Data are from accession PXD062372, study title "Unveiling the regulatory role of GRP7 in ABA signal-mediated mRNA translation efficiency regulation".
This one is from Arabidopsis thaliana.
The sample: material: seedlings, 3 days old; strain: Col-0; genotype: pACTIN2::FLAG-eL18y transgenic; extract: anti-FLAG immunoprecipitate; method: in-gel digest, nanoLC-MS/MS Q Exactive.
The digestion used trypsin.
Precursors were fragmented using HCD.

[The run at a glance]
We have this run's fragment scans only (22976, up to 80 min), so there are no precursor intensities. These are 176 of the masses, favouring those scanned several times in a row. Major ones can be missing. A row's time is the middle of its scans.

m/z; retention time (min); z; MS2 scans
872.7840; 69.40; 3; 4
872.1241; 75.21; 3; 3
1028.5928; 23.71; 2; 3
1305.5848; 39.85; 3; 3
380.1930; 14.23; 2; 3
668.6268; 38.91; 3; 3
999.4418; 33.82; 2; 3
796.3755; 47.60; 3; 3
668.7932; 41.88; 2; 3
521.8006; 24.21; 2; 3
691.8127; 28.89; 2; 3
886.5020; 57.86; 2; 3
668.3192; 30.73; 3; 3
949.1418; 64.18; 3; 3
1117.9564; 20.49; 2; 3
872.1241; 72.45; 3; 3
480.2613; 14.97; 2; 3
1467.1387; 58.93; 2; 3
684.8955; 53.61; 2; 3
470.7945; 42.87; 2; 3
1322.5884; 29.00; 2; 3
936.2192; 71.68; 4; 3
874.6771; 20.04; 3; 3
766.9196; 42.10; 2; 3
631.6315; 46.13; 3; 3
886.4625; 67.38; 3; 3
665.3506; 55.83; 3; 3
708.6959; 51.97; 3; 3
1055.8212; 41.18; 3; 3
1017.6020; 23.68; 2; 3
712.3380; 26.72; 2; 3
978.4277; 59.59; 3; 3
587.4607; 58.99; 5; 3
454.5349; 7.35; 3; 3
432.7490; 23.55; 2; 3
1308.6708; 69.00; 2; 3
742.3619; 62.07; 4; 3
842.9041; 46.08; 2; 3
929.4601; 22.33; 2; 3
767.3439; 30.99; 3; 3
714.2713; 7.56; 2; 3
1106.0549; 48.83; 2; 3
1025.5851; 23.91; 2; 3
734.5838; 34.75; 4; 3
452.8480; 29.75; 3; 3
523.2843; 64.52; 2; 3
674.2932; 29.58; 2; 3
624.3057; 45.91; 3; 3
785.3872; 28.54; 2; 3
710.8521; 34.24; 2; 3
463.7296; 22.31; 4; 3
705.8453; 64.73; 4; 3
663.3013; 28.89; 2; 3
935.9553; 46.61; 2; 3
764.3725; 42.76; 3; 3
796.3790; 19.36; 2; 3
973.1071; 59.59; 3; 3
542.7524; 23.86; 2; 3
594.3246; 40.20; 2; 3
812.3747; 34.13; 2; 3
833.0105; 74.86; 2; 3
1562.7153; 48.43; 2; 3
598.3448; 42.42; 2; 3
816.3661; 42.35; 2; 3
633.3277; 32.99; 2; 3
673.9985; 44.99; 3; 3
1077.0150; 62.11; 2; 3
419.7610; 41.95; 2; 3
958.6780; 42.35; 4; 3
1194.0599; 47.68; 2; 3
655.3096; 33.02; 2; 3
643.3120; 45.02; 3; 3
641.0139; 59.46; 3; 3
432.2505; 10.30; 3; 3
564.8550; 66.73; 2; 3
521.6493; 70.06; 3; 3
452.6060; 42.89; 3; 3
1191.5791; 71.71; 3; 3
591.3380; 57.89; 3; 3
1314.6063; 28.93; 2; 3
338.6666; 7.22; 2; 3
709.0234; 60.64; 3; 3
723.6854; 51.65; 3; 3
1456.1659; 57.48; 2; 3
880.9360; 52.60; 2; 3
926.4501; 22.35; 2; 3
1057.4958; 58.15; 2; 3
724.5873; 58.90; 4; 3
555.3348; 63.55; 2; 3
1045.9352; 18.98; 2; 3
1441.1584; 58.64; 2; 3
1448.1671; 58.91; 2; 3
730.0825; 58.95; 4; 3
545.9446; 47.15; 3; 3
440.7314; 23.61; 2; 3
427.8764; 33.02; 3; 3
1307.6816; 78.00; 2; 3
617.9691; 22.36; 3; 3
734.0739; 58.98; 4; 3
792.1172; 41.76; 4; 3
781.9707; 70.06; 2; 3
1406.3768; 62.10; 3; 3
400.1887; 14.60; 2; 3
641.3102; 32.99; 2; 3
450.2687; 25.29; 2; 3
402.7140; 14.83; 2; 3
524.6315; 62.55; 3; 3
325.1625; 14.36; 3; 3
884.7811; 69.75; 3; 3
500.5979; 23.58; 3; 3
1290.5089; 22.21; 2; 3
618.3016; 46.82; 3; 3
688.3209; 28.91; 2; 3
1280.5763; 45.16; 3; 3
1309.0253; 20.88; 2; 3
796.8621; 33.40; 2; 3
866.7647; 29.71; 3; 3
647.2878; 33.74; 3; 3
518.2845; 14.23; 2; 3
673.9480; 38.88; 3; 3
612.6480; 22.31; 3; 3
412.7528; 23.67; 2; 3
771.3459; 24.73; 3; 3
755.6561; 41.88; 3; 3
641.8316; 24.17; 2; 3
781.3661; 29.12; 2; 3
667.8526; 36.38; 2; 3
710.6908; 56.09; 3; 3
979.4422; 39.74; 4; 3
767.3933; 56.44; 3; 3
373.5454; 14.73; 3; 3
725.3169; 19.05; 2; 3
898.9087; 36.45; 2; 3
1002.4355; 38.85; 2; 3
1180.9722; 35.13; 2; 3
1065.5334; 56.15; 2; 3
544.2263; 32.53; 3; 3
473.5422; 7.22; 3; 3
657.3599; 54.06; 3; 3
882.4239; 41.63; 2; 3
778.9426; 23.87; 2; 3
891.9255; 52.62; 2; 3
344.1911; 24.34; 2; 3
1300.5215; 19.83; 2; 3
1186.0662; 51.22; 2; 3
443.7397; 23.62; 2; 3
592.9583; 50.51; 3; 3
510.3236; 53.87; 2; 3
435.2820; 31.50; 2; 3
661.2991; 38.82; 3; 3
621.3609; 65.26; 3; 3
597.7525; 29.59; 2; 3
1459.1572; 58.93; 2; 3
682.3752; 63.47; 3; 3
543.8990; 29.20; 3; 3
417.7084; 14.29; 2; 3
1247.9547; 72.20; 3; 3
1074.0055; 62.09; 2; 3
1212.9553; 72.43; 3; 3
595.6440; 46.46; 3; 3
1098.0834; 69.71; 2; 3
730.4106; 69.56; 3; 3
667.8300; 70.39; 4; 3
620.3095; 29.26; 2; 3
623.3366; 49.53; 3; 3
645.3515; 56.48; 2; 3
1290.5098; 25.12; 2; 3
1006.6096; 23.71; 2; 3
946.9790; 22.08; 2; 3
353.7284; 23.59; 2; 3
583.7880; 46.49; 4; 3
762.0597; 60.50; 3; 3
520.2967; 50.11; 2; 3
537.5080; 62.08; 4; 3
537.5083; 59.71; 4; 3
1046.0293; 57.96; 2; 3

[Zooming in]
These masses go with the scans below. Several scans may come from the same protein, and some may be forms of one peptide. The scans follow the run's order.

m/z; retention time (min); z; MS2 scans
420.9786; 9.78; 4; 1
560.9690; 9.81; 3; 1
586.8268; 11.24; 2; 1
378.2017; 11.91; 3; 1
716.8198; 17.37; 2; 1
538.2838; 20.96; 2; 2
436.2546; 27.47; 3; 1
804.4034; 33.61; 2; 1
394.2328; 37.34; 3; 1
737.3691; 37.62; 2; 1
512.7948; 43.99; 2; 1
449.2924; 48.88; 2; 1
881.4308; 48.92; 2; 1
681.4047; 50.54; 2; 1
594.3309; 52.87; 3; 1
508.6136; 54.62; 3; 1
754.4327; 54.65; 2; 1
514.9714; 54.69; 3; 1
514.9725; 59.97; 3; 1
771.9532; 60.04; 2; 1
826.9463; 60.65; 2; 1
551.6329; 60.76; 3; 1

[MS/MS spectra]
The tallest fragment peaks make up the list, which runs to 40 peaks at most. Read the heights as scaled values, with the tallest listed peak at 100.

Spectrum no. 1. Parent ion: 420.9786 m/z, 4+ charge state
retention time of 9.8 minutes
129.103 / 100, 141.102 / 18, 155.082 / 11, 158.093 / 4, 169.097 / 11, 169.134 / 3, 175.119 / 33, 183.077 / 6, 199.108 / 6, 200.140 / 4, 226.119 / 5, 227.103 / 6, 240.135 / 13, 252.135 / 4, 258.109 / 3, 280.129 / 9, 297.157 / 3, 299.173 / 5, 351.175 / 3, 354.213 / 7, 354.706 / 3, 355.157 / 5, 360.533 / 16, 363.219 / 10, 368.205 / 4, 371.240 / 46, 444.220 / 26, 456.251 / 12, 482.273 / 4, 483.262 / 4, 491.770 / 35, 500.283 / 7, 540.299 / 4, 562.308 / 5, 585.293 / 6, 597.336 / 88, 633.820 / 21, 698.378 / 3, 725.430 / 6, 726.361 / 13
Assignment: KSAKPGGRPFGGPPGDR (good, 90%)
Protein: Small ribosomal subunit protein eS10z (RPS10A, Q9SW09) (or a close relative)
Annotated peaks:
| m/z | ion |
|---|---|
| 158.09 | y1-NH3 |
| 175.12 | y1 |
| 199.11 | b2-NH3 |
| 444.22 | y4 |
| 562.31 | b12-NH3^2+ |
| 585.29 | y12^2+ |
| 633.82 | y13^2+ |

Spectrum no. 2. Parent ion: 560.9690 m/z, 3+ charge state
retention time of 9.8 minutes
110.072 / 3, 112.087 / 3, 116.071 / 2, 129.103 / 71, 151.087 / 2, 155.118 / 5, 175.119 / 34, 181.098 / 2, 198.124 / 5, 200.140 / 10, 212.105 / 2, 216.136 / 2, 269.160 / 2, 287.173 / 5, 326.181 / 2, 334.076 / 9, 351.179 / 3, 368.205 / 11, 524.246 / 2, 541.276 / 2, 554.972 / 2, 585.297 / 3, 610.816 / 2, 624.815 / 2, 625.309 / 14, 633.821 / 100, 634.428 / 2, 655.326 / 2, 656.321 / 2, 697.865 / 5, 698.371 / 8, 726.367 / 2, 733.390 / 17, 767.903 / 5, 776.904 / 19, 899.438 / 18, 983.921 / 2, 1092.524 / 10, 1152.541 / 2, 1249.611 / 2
Same neutral mass as scan 1, at another charge and at about the same time. Shared peaks include scan 1's y1, y12^2+ and y13^2+.
Assignment: KSAKPGGRPFGGPPGDR (firm, 99%)
Protein: Small ribosomal subunit protein eS10z (RPS10A, Q9SW09) (or a close relative)
Annotated peaks:
| m/z | ion |
|---|---|
| 112.09 | immonium R-NH3 |
| 175.12 | y1 |
| 198.12 | b2-H2O |
| 200.14 | int(AK) |
| 212.11 | int(PGG) |
| 216.14 | b2 |
| 269.16 | b3-H2O |
| 287.17 | b3 |
| 368.21 | int(PGGR) |
| 524.25 | y5-NH3 |
| 541.28 | y5 |
| 554.97 | precursor-H2O^3+ |
| 585.30 | y12^2+ |
| 624.82 | y13-H2O^2+ |
| 625.31 | y13-NH3^2+ |
| 633.82 | y13^2+ |
| 655.33 | y7 |
| 697.87 | y14^2+ |
| 698.37 | y14^2+ isotope |
| 733.39 | y15^2+ |
| 767.90 | y16-H2O^2+ |
| 776.90 | y16^2+ |
| 899.44 | y9 |
| 1249.61 | y13-NH3 |

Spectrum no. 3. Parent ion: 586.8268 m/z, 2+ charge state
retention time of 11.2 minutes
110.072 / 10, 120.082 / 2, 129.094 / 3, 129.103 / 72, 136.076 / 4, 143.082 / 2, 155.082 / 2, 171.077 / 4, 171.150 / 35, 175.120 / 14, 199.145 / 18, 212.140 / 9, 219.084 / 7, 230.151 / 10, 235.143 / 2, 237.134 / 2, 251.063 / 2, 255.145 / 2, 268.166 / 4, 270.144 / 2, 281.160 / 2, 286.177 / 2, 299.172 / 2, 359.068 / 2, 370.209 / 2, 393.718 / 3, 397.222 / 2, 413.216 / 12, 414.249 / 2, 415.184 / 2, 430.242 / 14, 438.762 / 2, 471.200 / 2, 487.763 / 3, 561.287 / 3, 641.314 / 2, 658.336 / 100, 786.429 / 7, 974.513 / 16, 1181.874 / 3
Assignment: VVSTKPMPGTR (firm, 99%)
Protein: Glycerate dehydrogenase HPR, peroxisomal (HPR, Q9C9W5)
Annotated peaks:
| m/z | ion |
|---|---|
| 155.08 | int(PG) |
| 171.15 | a2 |
| 175.12 | y1 |
| 199.15 | b2 |
| 212.14 | int(TK-H2O) |
| 230.15 | int(TK) |
| 268.17 | b3-H2O |
| 286.18 | b3 |
| 393.72 | y7^2+ |
| 413.22 | y4-NH3 |
| 430.24 | y4 |
| 487.76 | y9^2+ |
| 561.29 | y5 |
| 641.31 | y6-NH3 |
| 658.34 | y6 |
| 786.43 | y7 |
| 974.51 | y9 |

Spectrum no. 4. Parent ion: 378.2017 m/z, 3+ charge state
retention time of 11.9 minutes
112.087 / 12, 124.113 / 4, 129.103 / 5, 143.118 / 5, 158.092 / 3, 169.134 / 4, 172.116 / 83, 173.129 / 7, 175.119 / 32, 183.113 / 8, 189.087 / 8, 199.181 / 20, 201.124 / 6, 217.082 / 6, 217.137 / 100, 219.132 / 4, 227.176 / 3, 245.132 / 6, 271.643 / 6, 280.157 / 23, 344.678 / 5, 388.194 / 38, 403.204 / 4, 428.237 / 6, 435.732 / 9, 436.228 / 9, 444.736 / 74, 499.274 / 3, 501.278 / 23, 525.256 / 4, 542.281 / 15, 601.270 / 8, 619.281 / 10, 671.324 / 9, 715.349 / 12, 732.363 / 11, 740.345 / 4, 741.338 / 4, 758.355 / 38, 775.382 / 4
Assignment: MIISENNRR (firm, 99%)
Protein: Small ribosomal subunit protein eS10z (RPS10A, Q9SW09)
Annotated peaks:
| m/z | ion |
|---|---|
| 112.09 | immonium R-NH3 |
| 158.09 | y1-NH3 |
| 173.13 | int(IS-CO) |
| 175.12 | y1 |
| 183.11 | int(IS-H2O) |
| 189.09 | int(SE-CO) |
| 199.18 | int(II-CO) |
| 201.12 | int(IS) |
| 217.08 | int(SE) |
| 217.14 | a2 |
| 227.18 | int(II) |
| 245.13 | b2 |
| 271.64 | y4-NH3^2+ |
| 280.16 | y4^2+ |
| 344.68 | y5^2+ |
| 388.19 | y6^2+ |
| 428.24 | y3-NH3 |
| 435.73 | y7-H2O^2+ |
| 436.23 | y7-NH3^2+ |
| 444.74 | y7^2+ |
| 501.28 | y8^2+ |
| 542.28 | y4-NH3 |
| 671.32 | y5-NH3 |
| 758.36 | y6-NH3 |
| 775.38 | y6 |

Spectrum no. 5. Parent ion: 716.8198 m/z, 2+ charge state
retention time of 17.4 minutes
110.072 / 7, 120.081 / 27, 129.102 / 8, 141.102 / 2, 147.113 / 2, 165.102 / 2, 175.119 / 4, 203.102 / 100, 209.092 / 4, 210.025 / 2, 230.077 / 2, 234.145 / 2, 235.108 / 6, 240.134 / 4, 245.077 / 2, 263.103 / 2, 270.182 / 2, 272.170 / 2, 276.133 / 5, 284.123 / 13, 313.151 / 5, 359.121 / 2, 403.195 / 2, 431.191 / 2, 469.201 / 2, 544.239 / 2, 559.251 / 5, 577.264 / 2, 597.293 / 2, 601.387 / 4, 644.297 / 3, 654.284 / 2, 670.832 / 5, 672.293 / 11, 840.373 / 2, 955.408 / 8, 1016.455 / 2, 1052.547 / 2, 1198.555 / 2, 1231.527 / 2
Assignment: GGDEKGGAPADFQPS (firm, 99%)
Protein: Small ribosomal subunit protein eS10z (RPS10A, Q9SW09)
Annotated peaks:
| m/z | ion |
|---|---|
| 120.08 | immonium F |
| 203.10 | y2 |
| 230.08 | b3 |
| 235.11 | int(DF-CO) |
| 240.13 | int(APA) |
| 245.08 | int(DE) |
| 263.10 | int(DF) |
| 276.13 | int(FQ) |
| 284.12 | int(PAD) |
| 313.15 | y3-H2O |
| 359.12 | b4 |
| 431.19 | int(PADF) |
| 469.20 | b5-H2O |
| 544.24 | b6 |
| 559.25 | int(PADFQ) |
| 644.30 | a8 |
| 654.28 | b8-H2O |
| 672.29 | b8 |
| 840.37 | b10 |
| 955.41 | b11 |

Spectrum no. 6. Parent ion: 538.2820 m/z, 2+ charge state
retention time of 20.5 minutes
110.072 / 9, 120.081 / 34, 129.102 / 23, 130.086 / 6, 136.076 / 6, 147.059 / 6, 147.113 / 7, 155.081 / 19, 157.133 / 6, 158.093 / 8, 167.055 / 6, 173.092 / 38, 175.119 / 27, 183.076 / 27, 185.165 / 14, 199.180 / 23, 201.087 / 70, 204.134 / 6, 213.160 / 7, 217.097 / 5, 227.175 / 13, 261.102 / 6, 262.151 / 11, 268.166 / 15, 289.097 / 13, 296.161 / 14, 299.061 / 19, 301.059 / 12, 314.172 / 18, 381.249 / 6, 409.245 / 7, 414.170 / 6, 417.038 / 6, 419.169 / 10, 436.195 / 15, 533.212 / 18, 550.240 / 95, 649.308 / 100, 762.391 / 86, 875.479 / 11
Assignment: EAILVNC(+71.04)SR (good, 90%)
Protein: Glycerate dehydrogenase HPR, peroxisomal (HPR, Q9C9W5)
Annotated peaks:
| m/z | ion |
|---|---|
| 158.09 | y1-NH3 |
| 173.09 | a2 |
| 175.12 | y1 |
| 183.08 | b2-H2O |
| 185.17 | int(LV-CO) |
| 199.18 | int(IL-CO) |
| 201.09 | b2 |
| 213.16 | int(LV) |
| 227.18 | int(IL) |
| 261.10 | int(NC(+71.04)-CO) |
| 262.15 | y2 |
| 289.10 | int(NC(+71.04)) |
| 296.16 | b3-H2O |
| 314.17 | b3 |
| 409.25 | b4-H2O |
| 419.17 | y3-NH3 |
| 436.20 | y3 |
| 533.21 | y4-NH3 |
| 550.24 | y4 |
| 649.31 | y5 |
| 762.39 | y6 |
| 875.48 | y7 |

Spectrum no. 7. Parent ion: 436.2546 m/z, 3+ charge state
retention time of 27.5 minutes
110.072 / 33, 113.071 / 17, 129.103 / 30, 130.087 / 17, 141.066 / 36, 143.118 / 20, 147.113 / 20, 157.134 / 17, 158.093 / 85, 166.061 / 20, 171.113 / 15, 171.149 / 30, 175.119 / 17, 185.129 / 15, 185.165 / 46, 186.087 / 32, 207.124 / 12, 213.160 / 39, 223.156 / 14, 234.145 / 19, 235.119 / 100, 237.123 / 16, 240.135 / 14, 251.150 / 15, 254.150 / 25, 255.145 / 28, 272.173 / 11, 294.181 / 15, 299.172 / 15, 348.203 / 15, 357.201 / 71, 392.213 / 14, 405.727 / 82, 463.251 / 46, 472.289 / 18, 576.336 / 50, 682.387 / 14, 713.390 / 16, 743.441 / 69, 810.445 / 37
Assignment: NAIVVPHIASASK (firm, 99%)
Protein: Glycerate dehydrogenase HPR, peroxisomal (HPR, Q9C9W5)
Annotated peaks:
| m/z | ion |
|---|---|
| 110.07 | immonium H |
| 129.10 | y1-H2O |
| 130.09 | y1-NH3 |
| 147.11 | y1 |
| 157.13 | int(AI-CO) |
| 158.09 | a2 |
| 185.13 | int(AI) |
| 185.17 | int(IV-CO) |
| 186.09 | b2 |
| 207.12 | int(PH-CO) |
| 213.16 | int(IV) |
| 223.16 | int(HI-CO) |
| 234.15 | y2 |
| 235.12 | int(PH) |
| 251.15 | int(HI) |
| 299.17 | b3 |
| 348.20 | int(PHI) |
| 357.20 | y7^2+ |
| 392.21 | y4 |
| 405.73 | y8^2+ |
| 463.25 | y5 |
| 576.34 | y6 |
| 713.39 | y7 |
| 810.45 | y8 |

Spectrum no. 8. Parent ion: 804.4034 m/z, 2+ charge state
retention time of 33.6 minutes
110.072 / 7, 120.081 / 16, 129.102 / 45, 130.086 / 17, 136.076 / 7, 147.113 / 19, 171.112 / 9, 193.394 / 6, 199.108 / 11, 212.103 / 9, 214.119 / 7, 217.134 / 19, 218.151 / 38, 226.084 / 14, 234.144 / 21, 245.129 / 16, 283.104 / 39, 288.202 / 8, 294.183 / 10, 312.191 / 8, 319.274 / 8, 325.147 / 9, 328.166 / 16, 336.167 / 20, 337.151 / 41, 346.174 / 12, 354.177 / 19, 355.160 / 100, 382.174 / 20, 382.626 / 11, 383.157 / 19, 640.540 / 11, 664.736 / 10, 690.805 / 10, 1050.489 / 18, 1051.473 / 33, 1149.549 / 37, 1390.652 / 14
Assignment: FPTLVSHQESLEAK, carrying a sodium ion in place of a proton (+21.982 Da) at an undetermined site (tentative, 40%)
Protein: Large ribosomal subunit protein uL1y (RPL10AB, P59230), if the peptide is right
Annotated peaks:
| m/z | ion |
|---|---|
| 110.07 | immonium H |
| 120.08 | immonium F |
| 129.10 | y1-H2O |
| 130.09 | y1-NH3 |
| 147.11 | y1 |
| 217.13 | a2 |
| 218.15 | y2 |
| 245.13 | b2 |
| 294.18 | int(PTL-H2O) |
| 312.19 | int(PTL) |
| 328.17 | b3-H2O |
| 346.17 | b3 |
| 1050.49 | y9 |
| 1149.55 | y10 |
| 1390.65 | b12 |

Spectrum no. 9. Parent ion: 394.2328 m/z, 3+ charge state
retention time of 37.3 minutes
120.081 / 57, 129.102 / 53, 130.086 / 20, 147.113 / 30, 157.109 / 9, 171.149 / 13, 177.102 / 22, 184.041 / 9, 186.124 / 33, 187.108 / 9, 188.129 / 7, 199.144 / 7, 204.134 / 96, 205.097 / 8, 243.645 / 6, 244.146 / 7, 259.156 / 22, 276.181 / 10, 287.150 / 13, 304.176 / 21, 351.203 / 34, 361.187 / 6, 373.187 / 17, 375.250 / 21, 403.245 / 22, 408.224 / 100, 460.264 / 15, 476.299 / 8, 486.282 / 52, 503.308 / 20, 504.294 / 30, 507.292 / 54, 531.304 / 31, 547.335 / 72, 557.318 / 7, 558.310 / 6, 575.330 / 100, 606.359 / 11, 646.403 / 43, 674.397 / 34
Assignment: RFVTAVVGFGK (firm, 99%)
Protein: Small ribosomal subunit protein eS30z/eS30y/eS30x (RPS30A, P49689)
Annotated peaks:
| m/z | ion |
|---|---|
| 120.08 | immonium F |
| 129.10 | y1-H2O |
| 130.09 | y1-NH3 |
| 147.11 | y1 |
| 171.15 | int(VV-CO) |
| 177.10 | int(GF-CO) |
| 186.12 | y2-H2O |
| 187.11 | y2-NH3 |
| 199.14 | int(VV) |
| 204.13 | y2 |
| 205.10 | int(GF) |
| 243.65 | b4-H2O^2+ |
| 276.18 | a2 |
| 287.15 | b2-NH3 |
| 304.18 | b2 |
| 351.20 | y3 |
| 361.19 | int(VGFG) |
| 375.25 | a3 |
| 403.25 | b3 |
| 408.22 | y4 |
| 476.30 | a4 |
| 486.28 | b4-H2O |
| 504.29 | b4 |
| 507.29 | y5 |
| 547.34 | a5 |
| 557.32 | b5-H2O |
| 575.33 | b5 |
| 606.36 | y6 |
| 646.40 | a6 |
| 674.40 | b6 |

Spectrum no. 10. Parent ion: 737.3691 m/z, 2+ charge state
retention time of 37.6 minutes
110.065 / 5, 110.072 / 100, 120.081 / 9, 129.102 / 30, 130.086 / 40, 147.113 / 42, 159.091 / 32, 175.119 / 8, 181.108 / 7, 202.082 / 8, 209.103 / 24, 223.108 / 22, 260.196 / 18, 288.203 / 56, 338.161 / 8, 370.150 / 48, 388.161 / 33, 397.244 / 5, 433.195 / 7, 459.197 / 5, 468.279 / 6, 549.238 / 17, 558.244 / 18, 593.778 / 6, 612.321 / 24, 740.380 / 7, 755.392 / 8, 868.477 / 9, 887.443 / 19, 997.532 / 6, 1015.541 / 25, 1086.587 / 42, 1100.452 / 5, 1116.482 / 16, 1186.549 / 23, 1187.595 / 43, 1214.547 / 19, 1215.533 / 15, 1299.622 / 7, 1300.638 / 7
Assignment: SYHAFLASESVIK and a sodium ion in place of a proton (+21.982 Da), position not fixed by the fragments (good, 90%)
Protein: Large ribosomal subunit protein uL1y (RPL10AB, P59230)
Annotated peaks:
| m/z | ion |
|---|---|
| 110.07 | immonium H |
| 120.08 | immonium F |
| 129.10 | y1-H2O |
| 130.09 | y1-NH3 |
| 147.11 | y1 |
| 181.11 | int(HA-CO) |
| 209.10 | int(HA) |
| 223.11 | a2 |
| 260.20 | y2 |
| 370.15 | b3-H2O |
| 388.16 | b3 |
| 459.20 | b4 |
| 549.24 | b10-H2O^2+ |
| 558.24 | b10^2+ |
| 612.32 | y11^2+ |
| 755.39 | y7 |
| 868.48 | y8 |
| 997.53 | y9-H2O |
| 1015.54 | y9 |
| 1086.59 | y10 |
| 1186.55 | a11 |
| 1214.55 | b11 |

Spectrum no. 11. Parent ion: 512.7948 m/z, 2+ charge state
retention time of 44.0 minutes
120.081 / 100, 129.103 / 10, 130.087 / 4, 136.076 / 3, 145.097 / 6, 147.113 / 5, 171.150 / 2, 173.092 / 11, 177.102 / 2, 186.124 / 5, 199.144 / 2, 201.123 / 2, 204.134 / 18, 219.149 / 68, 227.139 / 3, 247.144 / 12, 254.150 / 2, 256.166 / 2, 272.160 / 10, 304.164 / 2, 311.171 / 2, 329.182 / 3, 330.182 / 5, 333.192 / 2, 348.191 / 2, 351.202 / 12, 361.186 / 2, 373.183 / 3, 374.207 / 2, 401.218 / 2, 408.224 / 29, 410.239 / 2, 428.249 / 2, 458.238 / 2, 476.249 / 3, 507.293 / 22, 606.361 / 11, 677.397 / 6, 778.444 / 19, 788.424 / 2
Compared with scan 9, this peptide measures about 156.10 Da lighter. Shared peaks include scan 9's y1, y2, y3, y4, y5 and y6. Moved by the same mass: that scan's b3 to 247.14 (b2 here), b4 to 348.19 (b3 here).
Assignment: FVTAVVGFGK (firm, 99%)
Protein: Small ribosomal subunit protein eS30z/eS30y/eS30x (RPS30A, P49689)
Annotated peaks:
| m/z | ion |
|---|---|
| 120.08 | immonium F |
| 129.10 | y1-H2O |
| 130.09 | y1-NH3 |
| 145.10 | int(TA-CO) |
| 147.11 | y1 |
| 171.15 | int(VV-CO) |
| 173.09 | int(TA) |
| 186.12 | y2-H2O |
| 199.14 | int(VV) |
| 201.12 | int(VT) |
| 204.13 | y2 |
| 219.15 | a2 |
| 247.14 | b2 |
| 254.15 | y5^2+ |
| 256.17 | int(VVG) |
| 272.16 | int(VTA) |
| 304.16 | int(VGF) |
| 330.18 | b3-H2O |
| 333.19 | y3-H2O |
| 348.19 | b3 |
| 351.20 | y3 |
| 361.19 | int(VGFG) |
| 401.22 | b4-H2O |
| 408.22 | y4 |
| 507.29 | y5 |
| 606.36 | y6 |
| 677.40 | y7 |
| 778.44 | y8 |

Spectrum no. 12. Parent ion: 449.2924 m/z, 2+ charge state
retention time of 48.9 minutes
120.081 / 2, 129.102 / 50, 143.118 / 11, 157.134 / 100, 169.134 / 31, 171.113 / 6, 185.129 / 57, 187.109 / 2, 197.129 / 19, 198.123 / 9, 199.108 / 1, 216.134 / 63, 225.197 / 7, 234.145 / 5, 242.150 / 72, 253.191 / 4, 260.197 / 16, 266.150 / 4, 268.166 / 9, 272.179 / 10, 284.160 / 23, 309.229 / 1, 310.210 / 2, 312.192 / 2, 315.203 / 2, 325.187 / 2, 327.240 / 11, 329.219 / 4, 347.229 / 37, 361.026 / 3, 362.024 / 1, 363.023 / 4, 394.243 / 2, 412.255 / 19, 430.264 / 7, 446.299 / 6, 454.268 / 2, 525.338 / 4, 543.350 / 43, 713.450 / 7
Assignment: ALGLPVSKL (firm, 99%)
Protein: Glycerate dehydrogenase HPR, peroxisomal (HPR, Q9C9W5)
Annotated peaks:
| m/z | ion |
|---|---|
| 143.12 | int(LG-CO) |
| 157.13 | a2 |
| 169.13 | int(PV-CO) |
| 171.11 | int(LG) |
| 185.13 | b2 |
| 187.11 | int(VS) |
| 197.13 | int(PV) |
| 198.12 | int(SK-H2O) |
| 216.13 | int(SK) |
| 242.15 | b3 |
| 260.20 | y2 |
| 266.15 | int(PVS-H2O) |
| 268.17 | int(GLP) |
| 272.18 | y5^2+ |
| 284.16 | int(PVS) |
| 310.21 | int(LPV) |
| 315.20 | int(VSK) |
| 329.22 | y3-H2O |
| 347.23 | y3 |
| 412.26 | int(PVSK) |
| 446.30 | y4 |
| 525.34 | y5-H2O |
| 543.35 | y5 |
| 713.45 | y7 |

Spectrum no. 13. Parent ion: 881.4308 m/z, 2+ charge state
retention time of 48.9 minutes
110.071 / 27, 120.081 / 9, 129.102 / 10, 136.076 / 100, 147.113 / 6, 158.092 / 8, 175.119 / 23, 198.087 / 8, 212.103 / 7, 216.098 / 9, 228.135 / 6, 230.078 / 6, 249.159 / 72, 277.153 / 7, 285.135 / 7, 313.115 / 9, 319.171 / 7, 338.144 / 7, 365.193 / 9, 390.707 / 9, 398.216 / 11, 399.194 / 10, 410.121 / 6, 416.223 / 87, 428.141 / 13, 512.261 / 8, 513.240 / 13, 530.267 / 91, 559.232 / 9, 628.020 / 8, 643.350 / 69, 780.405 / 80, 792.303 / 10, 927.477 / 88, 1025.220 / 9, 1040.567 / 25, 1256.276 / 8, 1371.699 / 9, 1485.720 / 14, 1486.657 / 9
Assignment: YLDDNTIFHLNPSGR (firm, 99%)
Protein: S-adenosylmethionine synthase 3 (METK3, Q9SJL8)
Annotated peaks:
| m/z | ion |
|---|---|
| 110.07 | immonium H |
| 120.08 | immonium F |
| 136.08 | immonium Y |
| 158.09 | y1-NH3 |
| 175.12 | y1 |
| 198.09 | int(NT-H2O) |
| 212.10 | int(NP) |
| 216.10 | int(NT) |
| 228.14 | int(LN) |
| 230.08 | int(DN) |
| 249.16 | a2 |
| 277.15 | b2 |
| 285.14 | int(FH) |
| 319.17 | y3 |
| 365.19 | int(HLN) |
| 390.71 | y7^2+ |
| 398.22 | y4-H2O |
| 399.19 | y4-NH3 |
| 416.22 | y4 |
| 512.26 | y5-H2O |
| 513.24 | y5-NH3 |
| 530.27 | y5 |
| 643.35 | y6 |
| 780.41 | y7 |
| 927.48 | y8 |
| 1040.57 | y9 |
| 1485.72 | y13 |

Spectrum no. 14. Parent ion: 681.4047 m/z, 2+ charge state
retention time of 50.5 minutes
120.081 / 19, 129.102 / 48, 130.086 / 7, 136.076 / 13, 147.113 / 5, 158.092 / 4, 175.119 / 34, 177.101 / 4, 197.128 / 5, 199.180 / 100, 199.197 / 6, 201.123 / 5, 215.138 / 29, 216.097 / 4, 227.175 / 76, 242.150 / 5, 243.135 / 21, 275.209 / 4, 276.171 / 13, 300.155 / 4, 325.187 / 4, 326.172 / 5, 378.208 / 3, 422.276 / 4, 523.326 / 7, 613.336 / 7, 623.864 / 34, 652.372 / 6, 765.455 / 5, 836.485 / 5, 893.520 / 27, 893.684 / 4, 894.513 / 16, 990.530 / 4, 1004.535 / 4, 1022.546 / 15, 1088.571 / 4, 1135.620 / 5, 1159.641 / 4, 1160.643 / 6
Assignment: LLLEGAIETFKK (firm, 99%)
Protein: 6,7-dimethyl-8-ribityllumazine synthase, chloroplastic (At2g44050, O80575)
Annotated peaks:
| m/z | ion |
|---|---|
| 120.08 | immonium F |
| 129.10 | y1-H2O |
| 130.09 | y1-NH3 |
| 147.11 | y1 |
| 199.18 | a2 |
| 215.14 | int(LE-CO) |
| 227.18 | b2 |
| 242.15 | int(GAI) |
| 243.14 | int(LE) |
| 275.21 | y2 |
| 276.17 | int(FK) |
| 300.16 | int(LEG) |
| 422.28 | y3 |
| 523.33 | y4 |
| 652.37 | y5 |
| 765.46 | y6 |
| 836.49 | y7 |
| 893.52 | y8 |
| 1004.54 | y9-H2O |
| 1022.55 | y9 |
| 1135.62 | y10 |

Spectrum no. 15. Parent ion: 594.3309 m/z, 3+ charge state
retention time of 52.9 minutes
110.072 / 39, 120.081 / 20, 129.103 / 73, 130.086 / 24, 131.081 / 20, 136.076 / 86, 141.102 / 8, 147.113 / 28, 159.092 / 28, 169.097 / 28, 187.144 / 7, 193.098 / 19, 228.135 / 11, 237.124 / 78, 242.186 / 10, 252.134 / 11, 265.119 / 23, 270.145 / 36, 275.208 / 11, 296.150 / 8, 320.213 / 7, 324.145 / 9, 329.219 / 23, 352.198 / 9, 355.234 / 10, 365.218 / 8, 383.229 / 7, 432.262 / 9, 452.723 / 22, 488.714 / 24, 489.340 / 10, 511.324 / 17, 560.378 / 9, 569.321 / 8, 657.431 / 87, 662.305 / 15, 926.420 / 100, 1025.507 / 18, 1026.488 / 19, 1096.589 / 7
Assignment: TYLNLPSDVVPATLKK and a sodium ion in place of a proton (+21.982 Da), position not fixed by the fragments (good, 90%)
Protein: Small ribosomal subunit protein eS10z (RPS10A, Q9SW09) (or a close relative)
Annotated peaks:
| m/z | ion |
|---|---|
| 129.10 | y1-H2O |
| 130.09 | y1-NH3 |
| 136.08 | immonium Y |
| 141.10 | int(PA-CO) |
| 147.11 | y1 |
| 169.10 | int(PA) |
| 228.14 | int(LN) |
| 237.12 | a2 |
| 242.19 | int(LK) |
| 252.13 | int(PAT-H2O) |
| 265.12 | b2 |
| 270.15 | int(PAT) |
| 275.21 | y2 |
| 320.21 | y6-H2O^2+ |
| 329.22 | y6^2+ |
| 383.23 | int(PATL) |
| 489.34 | y4 |
| 511.32 | int(PATLK) |
| 560.38 | y5 |
| 657.43 | y6 |
| 926.42 | b8 |

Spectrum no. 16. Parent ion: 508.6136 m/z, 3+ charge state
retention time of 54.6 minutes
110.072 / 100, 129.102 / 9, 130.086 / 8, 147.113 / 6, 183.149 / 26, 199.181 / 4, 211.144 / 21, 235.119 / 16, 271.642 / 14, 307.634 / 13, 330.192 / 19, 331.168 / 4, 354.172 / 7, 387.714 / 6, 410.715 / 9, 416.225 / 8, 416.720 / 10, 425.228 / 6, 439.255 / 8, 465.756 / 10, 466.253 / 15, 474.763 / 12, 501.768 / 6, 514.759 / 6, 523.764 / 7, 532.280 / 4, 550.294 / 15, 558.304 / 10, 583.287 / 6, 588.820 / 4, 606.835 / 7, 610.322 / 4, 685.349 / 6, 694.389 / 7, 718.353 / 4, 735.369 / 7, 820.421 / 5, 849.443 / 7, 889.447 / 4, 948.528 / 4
Assignment: unassigned

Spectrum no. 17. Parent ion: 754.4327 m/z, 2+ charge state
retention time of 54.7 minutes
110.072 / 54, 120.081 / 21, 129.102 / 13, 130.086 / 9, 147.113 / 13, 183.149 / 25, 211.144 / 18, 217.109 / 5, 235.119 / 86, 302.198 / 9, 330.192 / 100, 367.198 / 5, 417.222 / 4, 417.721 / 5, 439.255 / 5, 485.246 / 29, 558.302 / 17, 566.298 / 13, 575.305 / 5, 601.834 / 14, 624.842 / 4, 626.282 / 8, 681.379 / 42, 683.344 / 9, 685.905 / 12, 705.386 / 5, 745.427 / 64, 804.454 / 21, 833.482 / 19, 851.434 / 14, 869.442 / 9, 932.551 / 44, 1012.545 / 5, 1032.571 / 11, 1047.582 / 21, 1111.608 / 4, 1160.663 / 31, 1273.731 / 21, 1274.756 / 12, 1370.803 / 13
Assignment: unidentified

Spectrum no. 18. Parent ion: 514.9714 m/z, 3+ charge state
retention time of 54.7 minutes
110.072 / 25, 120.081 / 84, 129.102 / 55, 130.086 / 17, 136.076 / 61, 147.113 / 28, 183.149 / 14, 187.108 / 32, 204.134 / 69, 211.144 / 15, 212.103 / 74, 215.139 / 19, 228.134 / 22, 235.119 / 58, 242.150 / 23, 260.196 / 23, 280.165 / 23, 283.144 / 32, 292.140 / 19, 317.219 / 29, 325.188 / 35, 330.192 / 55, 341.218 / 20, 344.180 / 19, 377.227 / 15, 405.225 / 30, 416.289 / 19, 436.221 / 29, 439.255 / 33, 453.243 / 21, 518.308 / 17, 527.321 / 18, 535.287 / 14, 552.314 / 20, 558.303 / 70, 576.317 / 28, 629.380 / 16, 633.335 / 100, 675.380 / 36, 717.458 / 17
Assignment: none found

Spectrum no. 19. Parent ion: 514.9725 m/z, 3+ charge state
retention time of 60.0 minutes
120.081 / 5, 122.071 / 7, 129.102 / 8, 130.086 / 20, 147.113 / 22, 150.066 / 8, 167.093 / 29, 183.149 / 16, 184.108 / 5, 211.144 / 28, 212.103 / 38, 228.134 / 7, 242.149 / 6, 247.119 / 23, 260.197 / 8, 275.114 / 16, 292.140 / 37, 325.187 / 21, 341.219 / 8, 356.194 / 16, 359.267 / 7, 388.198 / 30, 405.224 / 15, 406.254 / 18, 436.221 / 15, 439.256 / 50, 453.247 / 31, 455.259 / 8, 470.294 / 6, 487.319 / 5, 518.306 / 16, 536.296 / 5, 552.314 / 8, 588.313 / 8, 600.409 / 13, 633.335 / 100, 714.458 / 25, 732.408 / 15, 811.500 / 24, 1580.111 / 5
Assignment: H(+57.02)PLIDVPNLQVIK (fair, 65%); else (+57.02)-HPLIDVPNLQVIK (speculative, 10%)
Too few site-determining ions to place the modification firmly.
Protein: Small ribosomal subunit protein eS10z (RPS10A, Q9SW09) (or a close relative), if the peptide is right
Annotated peaks, taking the likeliest candidate:
| m/z | ion |
|---|---|
| 129.10 | y1-H2O |
| 130.09 | y1-NH3 |
| 147.11 | y1 |
| 167.09 | a1 |
| 183.15 | int(PL-CO) |
| 184.11 | int(PN-CO) |
| 211.14 | int(PL) |
| 212.10 | int(PN) |
| 228.13 | int(NL) |
| 242.15 | int(LQ) |
| 260.20 | y2 |
| 292.14 | b2 |
| 325.19 | int(PNL) |
| 341.22 | int(LQV) |
| 356.19 | int(NLQ) |
| 359.27 | y3 |
| 405.22 | b3 |
| 406.25 | y7^2+ |
| 439.26 | int(PLID) |
| 453.25 | int(PNLQ) |
| 455.26 | int(NLQV) |
| 470.29 | y4-NH3 |
| 487.32 | y4 |
| 518.31 | b4 |
| 552.31 | int(PNLQV) |
| 600.41 | y5 |
| 633.34 | b5 |
| 714.46 | y6 |
| 732.41 | b6 |
| 811.50 | y7 |

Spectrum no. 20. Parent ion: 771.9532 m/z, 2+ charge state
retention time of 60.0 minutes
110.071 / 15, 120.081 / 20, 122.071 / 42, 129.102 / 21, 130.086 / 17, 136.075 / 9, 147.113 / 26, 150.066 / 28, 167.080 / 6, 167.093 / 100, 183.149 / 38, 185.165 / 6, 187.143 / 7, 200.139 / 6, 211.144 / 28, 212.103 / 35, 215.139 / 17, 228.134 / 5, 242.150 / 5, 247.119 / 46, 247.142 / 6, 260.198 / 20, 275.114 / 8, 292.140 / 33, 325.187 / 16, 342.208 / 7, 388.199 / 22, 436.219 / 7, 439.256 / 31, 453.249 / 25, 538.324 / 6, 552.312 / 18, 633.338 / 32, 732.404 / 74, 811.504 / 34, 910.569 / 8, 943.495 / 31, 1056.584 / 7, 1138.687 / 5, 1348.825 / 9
Assignment: H(+57.02)PLIDVPNLQVIK (fair, 70%); else (+57.02)-HPLIDVPNLQVIK (speculative, 20%)
Too few site-determining ions to place the modification firmly.
Protein: Small ribosomal subunit protein eS10z (RPS10A, Q9SW09) (or a close relative)
Annotated peaks, taking the likeliest candidate:
| m/z | ion |
|---|---|
| 110.07 | immonium H |
| 129.10 | y1-H2O |
| 130.09 | y1-NH3 |
| 147.11 | y1 |
| 167.09 | a1 |
| 183.15 | int(PL-CO) |
| 200.14 | int(NL-CO) |
| 211.14 | int(PL) |
| 212.10 | int(PN) |
| 228.13 | int(NL) |
| 242.15 | int(LQ) |
| 260.20 | y2 |
| 292.14 | b2 |
| 325.19 | int(PNL) |
| 439.26 | int(PLID) |
| 453.25 | int(PNLQ) |
| 538.32 | int(PLIDV) |
| 552.31 | int(PNLQV) |
| 633.34 | b5 |
| 732.40 | b6 |
| 811.50 | y7 |
| 910.57 | y8 |
| 943.50 | b8 |
| 1056.58 | b9 |
| 1138.69 | y10 |
| 1348.83 | y12 |

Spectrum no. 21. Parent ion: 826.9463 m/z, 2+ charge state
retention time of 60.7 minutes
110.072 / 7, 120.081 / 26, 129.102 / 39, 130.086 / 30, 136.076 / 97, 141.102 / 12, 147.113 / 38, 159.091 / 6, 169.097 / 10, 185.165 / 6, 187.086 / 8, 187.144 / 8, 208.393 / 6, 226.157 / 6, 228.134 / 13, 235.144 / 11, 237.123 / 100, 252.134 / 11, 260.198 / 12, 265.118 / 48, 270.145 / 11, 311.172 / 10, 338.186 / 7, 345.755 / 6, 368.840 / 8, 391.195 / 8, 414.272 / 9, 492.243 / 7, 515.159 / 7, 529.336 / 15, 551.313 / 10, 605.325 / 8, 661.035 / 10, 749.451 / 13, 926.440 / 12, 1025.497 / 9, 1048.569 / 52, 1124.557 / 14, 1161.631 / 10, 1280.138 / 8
Compared with scan 15, this peptide measures about 128.09 Da lighter. Shared peaks include that scan's b2, b8 and y1. Moved by the same mass: scan 15's y6 to 529.34 (y5 here).
Assignment: TYLNLPSDVVPATLK with a sodium ion in place of a proton (+21.982 Da); the site is not settled (good, 90%)
Protein: Small ribosomal subunit protein eS10z (RPS10A, Q9SW09) (or a close relative)
Annotated peaks:
| m/z | ion |
|---|---|
| 129.10 | y1-H2O |
| 130.09 | y1-NH3 |
| 136.08 | immonium Y |
| 141.10 | int(PA-CO) |
| 147.11 | y1 |
| 169.10 | int(PA) |
| 228.13 | int(LN) |
| 237.12 | a2 |
| 252.13 | int(PAT-H2O) |
| 260.20 | y2 |
| 265.12 | b2 |
| 270.15 | int(PAT) |
| 391.20 | int(YLN) |
| 414.27 | y4-H2O |
| 492.24 | b4 |
| 529.34 | y5 |
| 605.33 | b5 |
| 926.44 | b8 |
| 1025.50 | b9 |
| 1048.57 | y10 |
| 1124.56 | b10 |
| 1161.63 | y11 |

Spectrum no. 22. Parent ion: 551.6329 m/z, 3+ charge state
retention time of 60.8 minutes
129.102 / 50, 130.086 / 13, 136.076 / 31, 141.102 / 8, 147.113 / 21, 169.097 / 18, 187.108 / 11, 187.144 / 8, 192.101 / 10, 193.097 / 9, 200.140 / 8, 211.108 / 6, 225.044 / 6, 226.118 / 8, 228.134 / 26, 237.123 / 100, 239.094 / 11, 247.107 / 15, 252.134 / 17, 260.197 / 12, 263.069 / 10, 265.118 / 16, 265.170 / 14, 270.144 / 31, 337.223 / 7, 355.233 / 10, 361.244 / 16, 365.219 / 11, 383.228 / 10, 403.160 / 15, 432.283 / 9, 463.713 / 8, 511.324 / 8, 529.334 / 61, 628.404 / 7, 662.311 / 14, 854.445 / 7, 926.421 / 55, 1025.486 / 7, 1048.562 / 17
Same neutral mass as scan 21, at another charge and at about the same time. The peaks in common include that scan's b2, b8, b9, y1, y2, y5 and y10.
Assignment: TYLNLPSDVVPATLK and a sodium ion in place of a proton (+21.982 Da), position not fixed by the fragments (good, 90%)
Protein: Small ribosomal subunit protein eS10z (RPS10A, Q9SW09) (or a close relative)
Annotated peaks:
| m/z | ion |
|---|---|
| 129.10 | y1-H2O |
| 130.09 | y1-NH3 |
| 136.08 | immonium Y |
| 141.10 | int(PA-CO) |
| 147.11 | y1 |
| 169.10 | int(PA) |
| 200.14 | int(LN-CO) |
| 228.13 | int(LN) |
| 237.12 | a2 |
| 247.11 | b2-H2O |
| 252.13 | int(PAT-H2O) |
| 260.20 | y2 |
| 265.12 | b2 |
| 265.17 | y5^2+ |
| 270.14 | int(PAT) |
| 355.23 | y7-H2O^2+ |
| 361.24 | y3 |
| 383.23 | int(PATL) |
| 432.28 | y4 |
| 511.32 | y5-H2O |
| 529.33 | y5 |
| 628.40 | y6 |
| 926.42 | b8 |
| 1025.49 | b9 |
| 1048.56 | y10 |

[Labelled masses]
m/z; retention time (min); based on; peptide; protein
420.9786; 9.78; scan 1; KSAKPGGRPFGGPPGDR; RPS10A (or a close relative)
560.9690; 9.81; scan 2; KSAKPGGRPFGGPPGDR; RPS10A (or a close relative)
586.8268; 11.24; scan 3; VVSTKPMPGTR; HPR
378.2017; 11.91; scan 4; MIISENNRR; RPS10A
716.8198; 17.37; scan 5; GGDEKGGAPADFQPS; RPS10A
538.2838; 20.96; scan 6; EAILVNC(+71.04)SR; HPR
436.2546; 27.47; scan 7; NAIVVPHIASASK; HPR
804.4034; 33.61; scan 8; FPTLVSHQESLEAK + a sodium ion in place of a proton (+21.982 Da) (site open) (only a guess); RPL10AB, if the peptide is right
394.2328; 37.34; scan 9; RFVTAVVGFGK; RPS30A
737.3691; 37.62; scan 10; SYHAFLASESVIK with a sodium ion in place of a proton (+21.982 Da); the site is not settled; RPL10AB
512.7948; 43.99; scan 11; FVTAVVGFGK; RPS30A
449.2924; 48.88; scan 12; ALGLPVSKL; HPR
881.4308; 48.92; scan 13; YLDDNTIFHLNPSGR; METK3
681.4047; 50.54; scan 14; LLLEGAIETFKK; At2g44050
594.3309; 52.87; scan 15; TYLNLPSDVVPATLKK + a sodium ion in place of a proton (+21.982 Da) (site open); RPS10A (or a close relative)
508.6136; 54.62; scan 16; unknown; -
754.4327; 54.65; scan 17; unknown; -
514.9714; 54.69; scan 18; unknown; -
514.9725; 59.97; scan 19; H(+57.02)PLIDVPNLQVIK (uncertain); RPS10A (or a close relative), if the peptide is right
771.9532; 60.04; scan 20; H(+57.02)PLIDVPNLQVIK (site uncertain); RPS10A (or a close relative)
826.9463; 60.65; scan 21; TYLNLPSDVVPATLK, carrying a sodium ion in place of a proton (+21.982 Da) at an undetermined site; RPS10A (or a close relative)
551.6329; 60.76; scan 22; TYLNLPSDVVPATLK with a sodium ion in place of a proton (+21.982 Da); the site is not settled; RPS10A (or a close relative)

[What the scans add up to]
- Scans 1, 2, 4, 5, 15, 20, 21 and 22: 6 peptides of Small ribosomal subunit protein eS10z (RPS10A, Q9SW09). These scans cover residues 1-9, 32-44, 78-109 and 135-149 of its 177 residues. 4 of the peptides could also come from a close relative. Scan 19 may belong here too.
- Scans 3, 6, 7 and 12: 4 peptides of Glycerate dehydrogenase HPR, peroxisomal (HPR, Q9C9W5). These scans cover residues 18-28, 265-273, 314-326 and 378-386 of its 386 residues.
- Scans 9 and 11: 2 peptides of Small ribosomal subunit protein eS30z/eS30y/eS30x (RPS30A, P49689). These scans cover residues 43-53 of its 62 residues.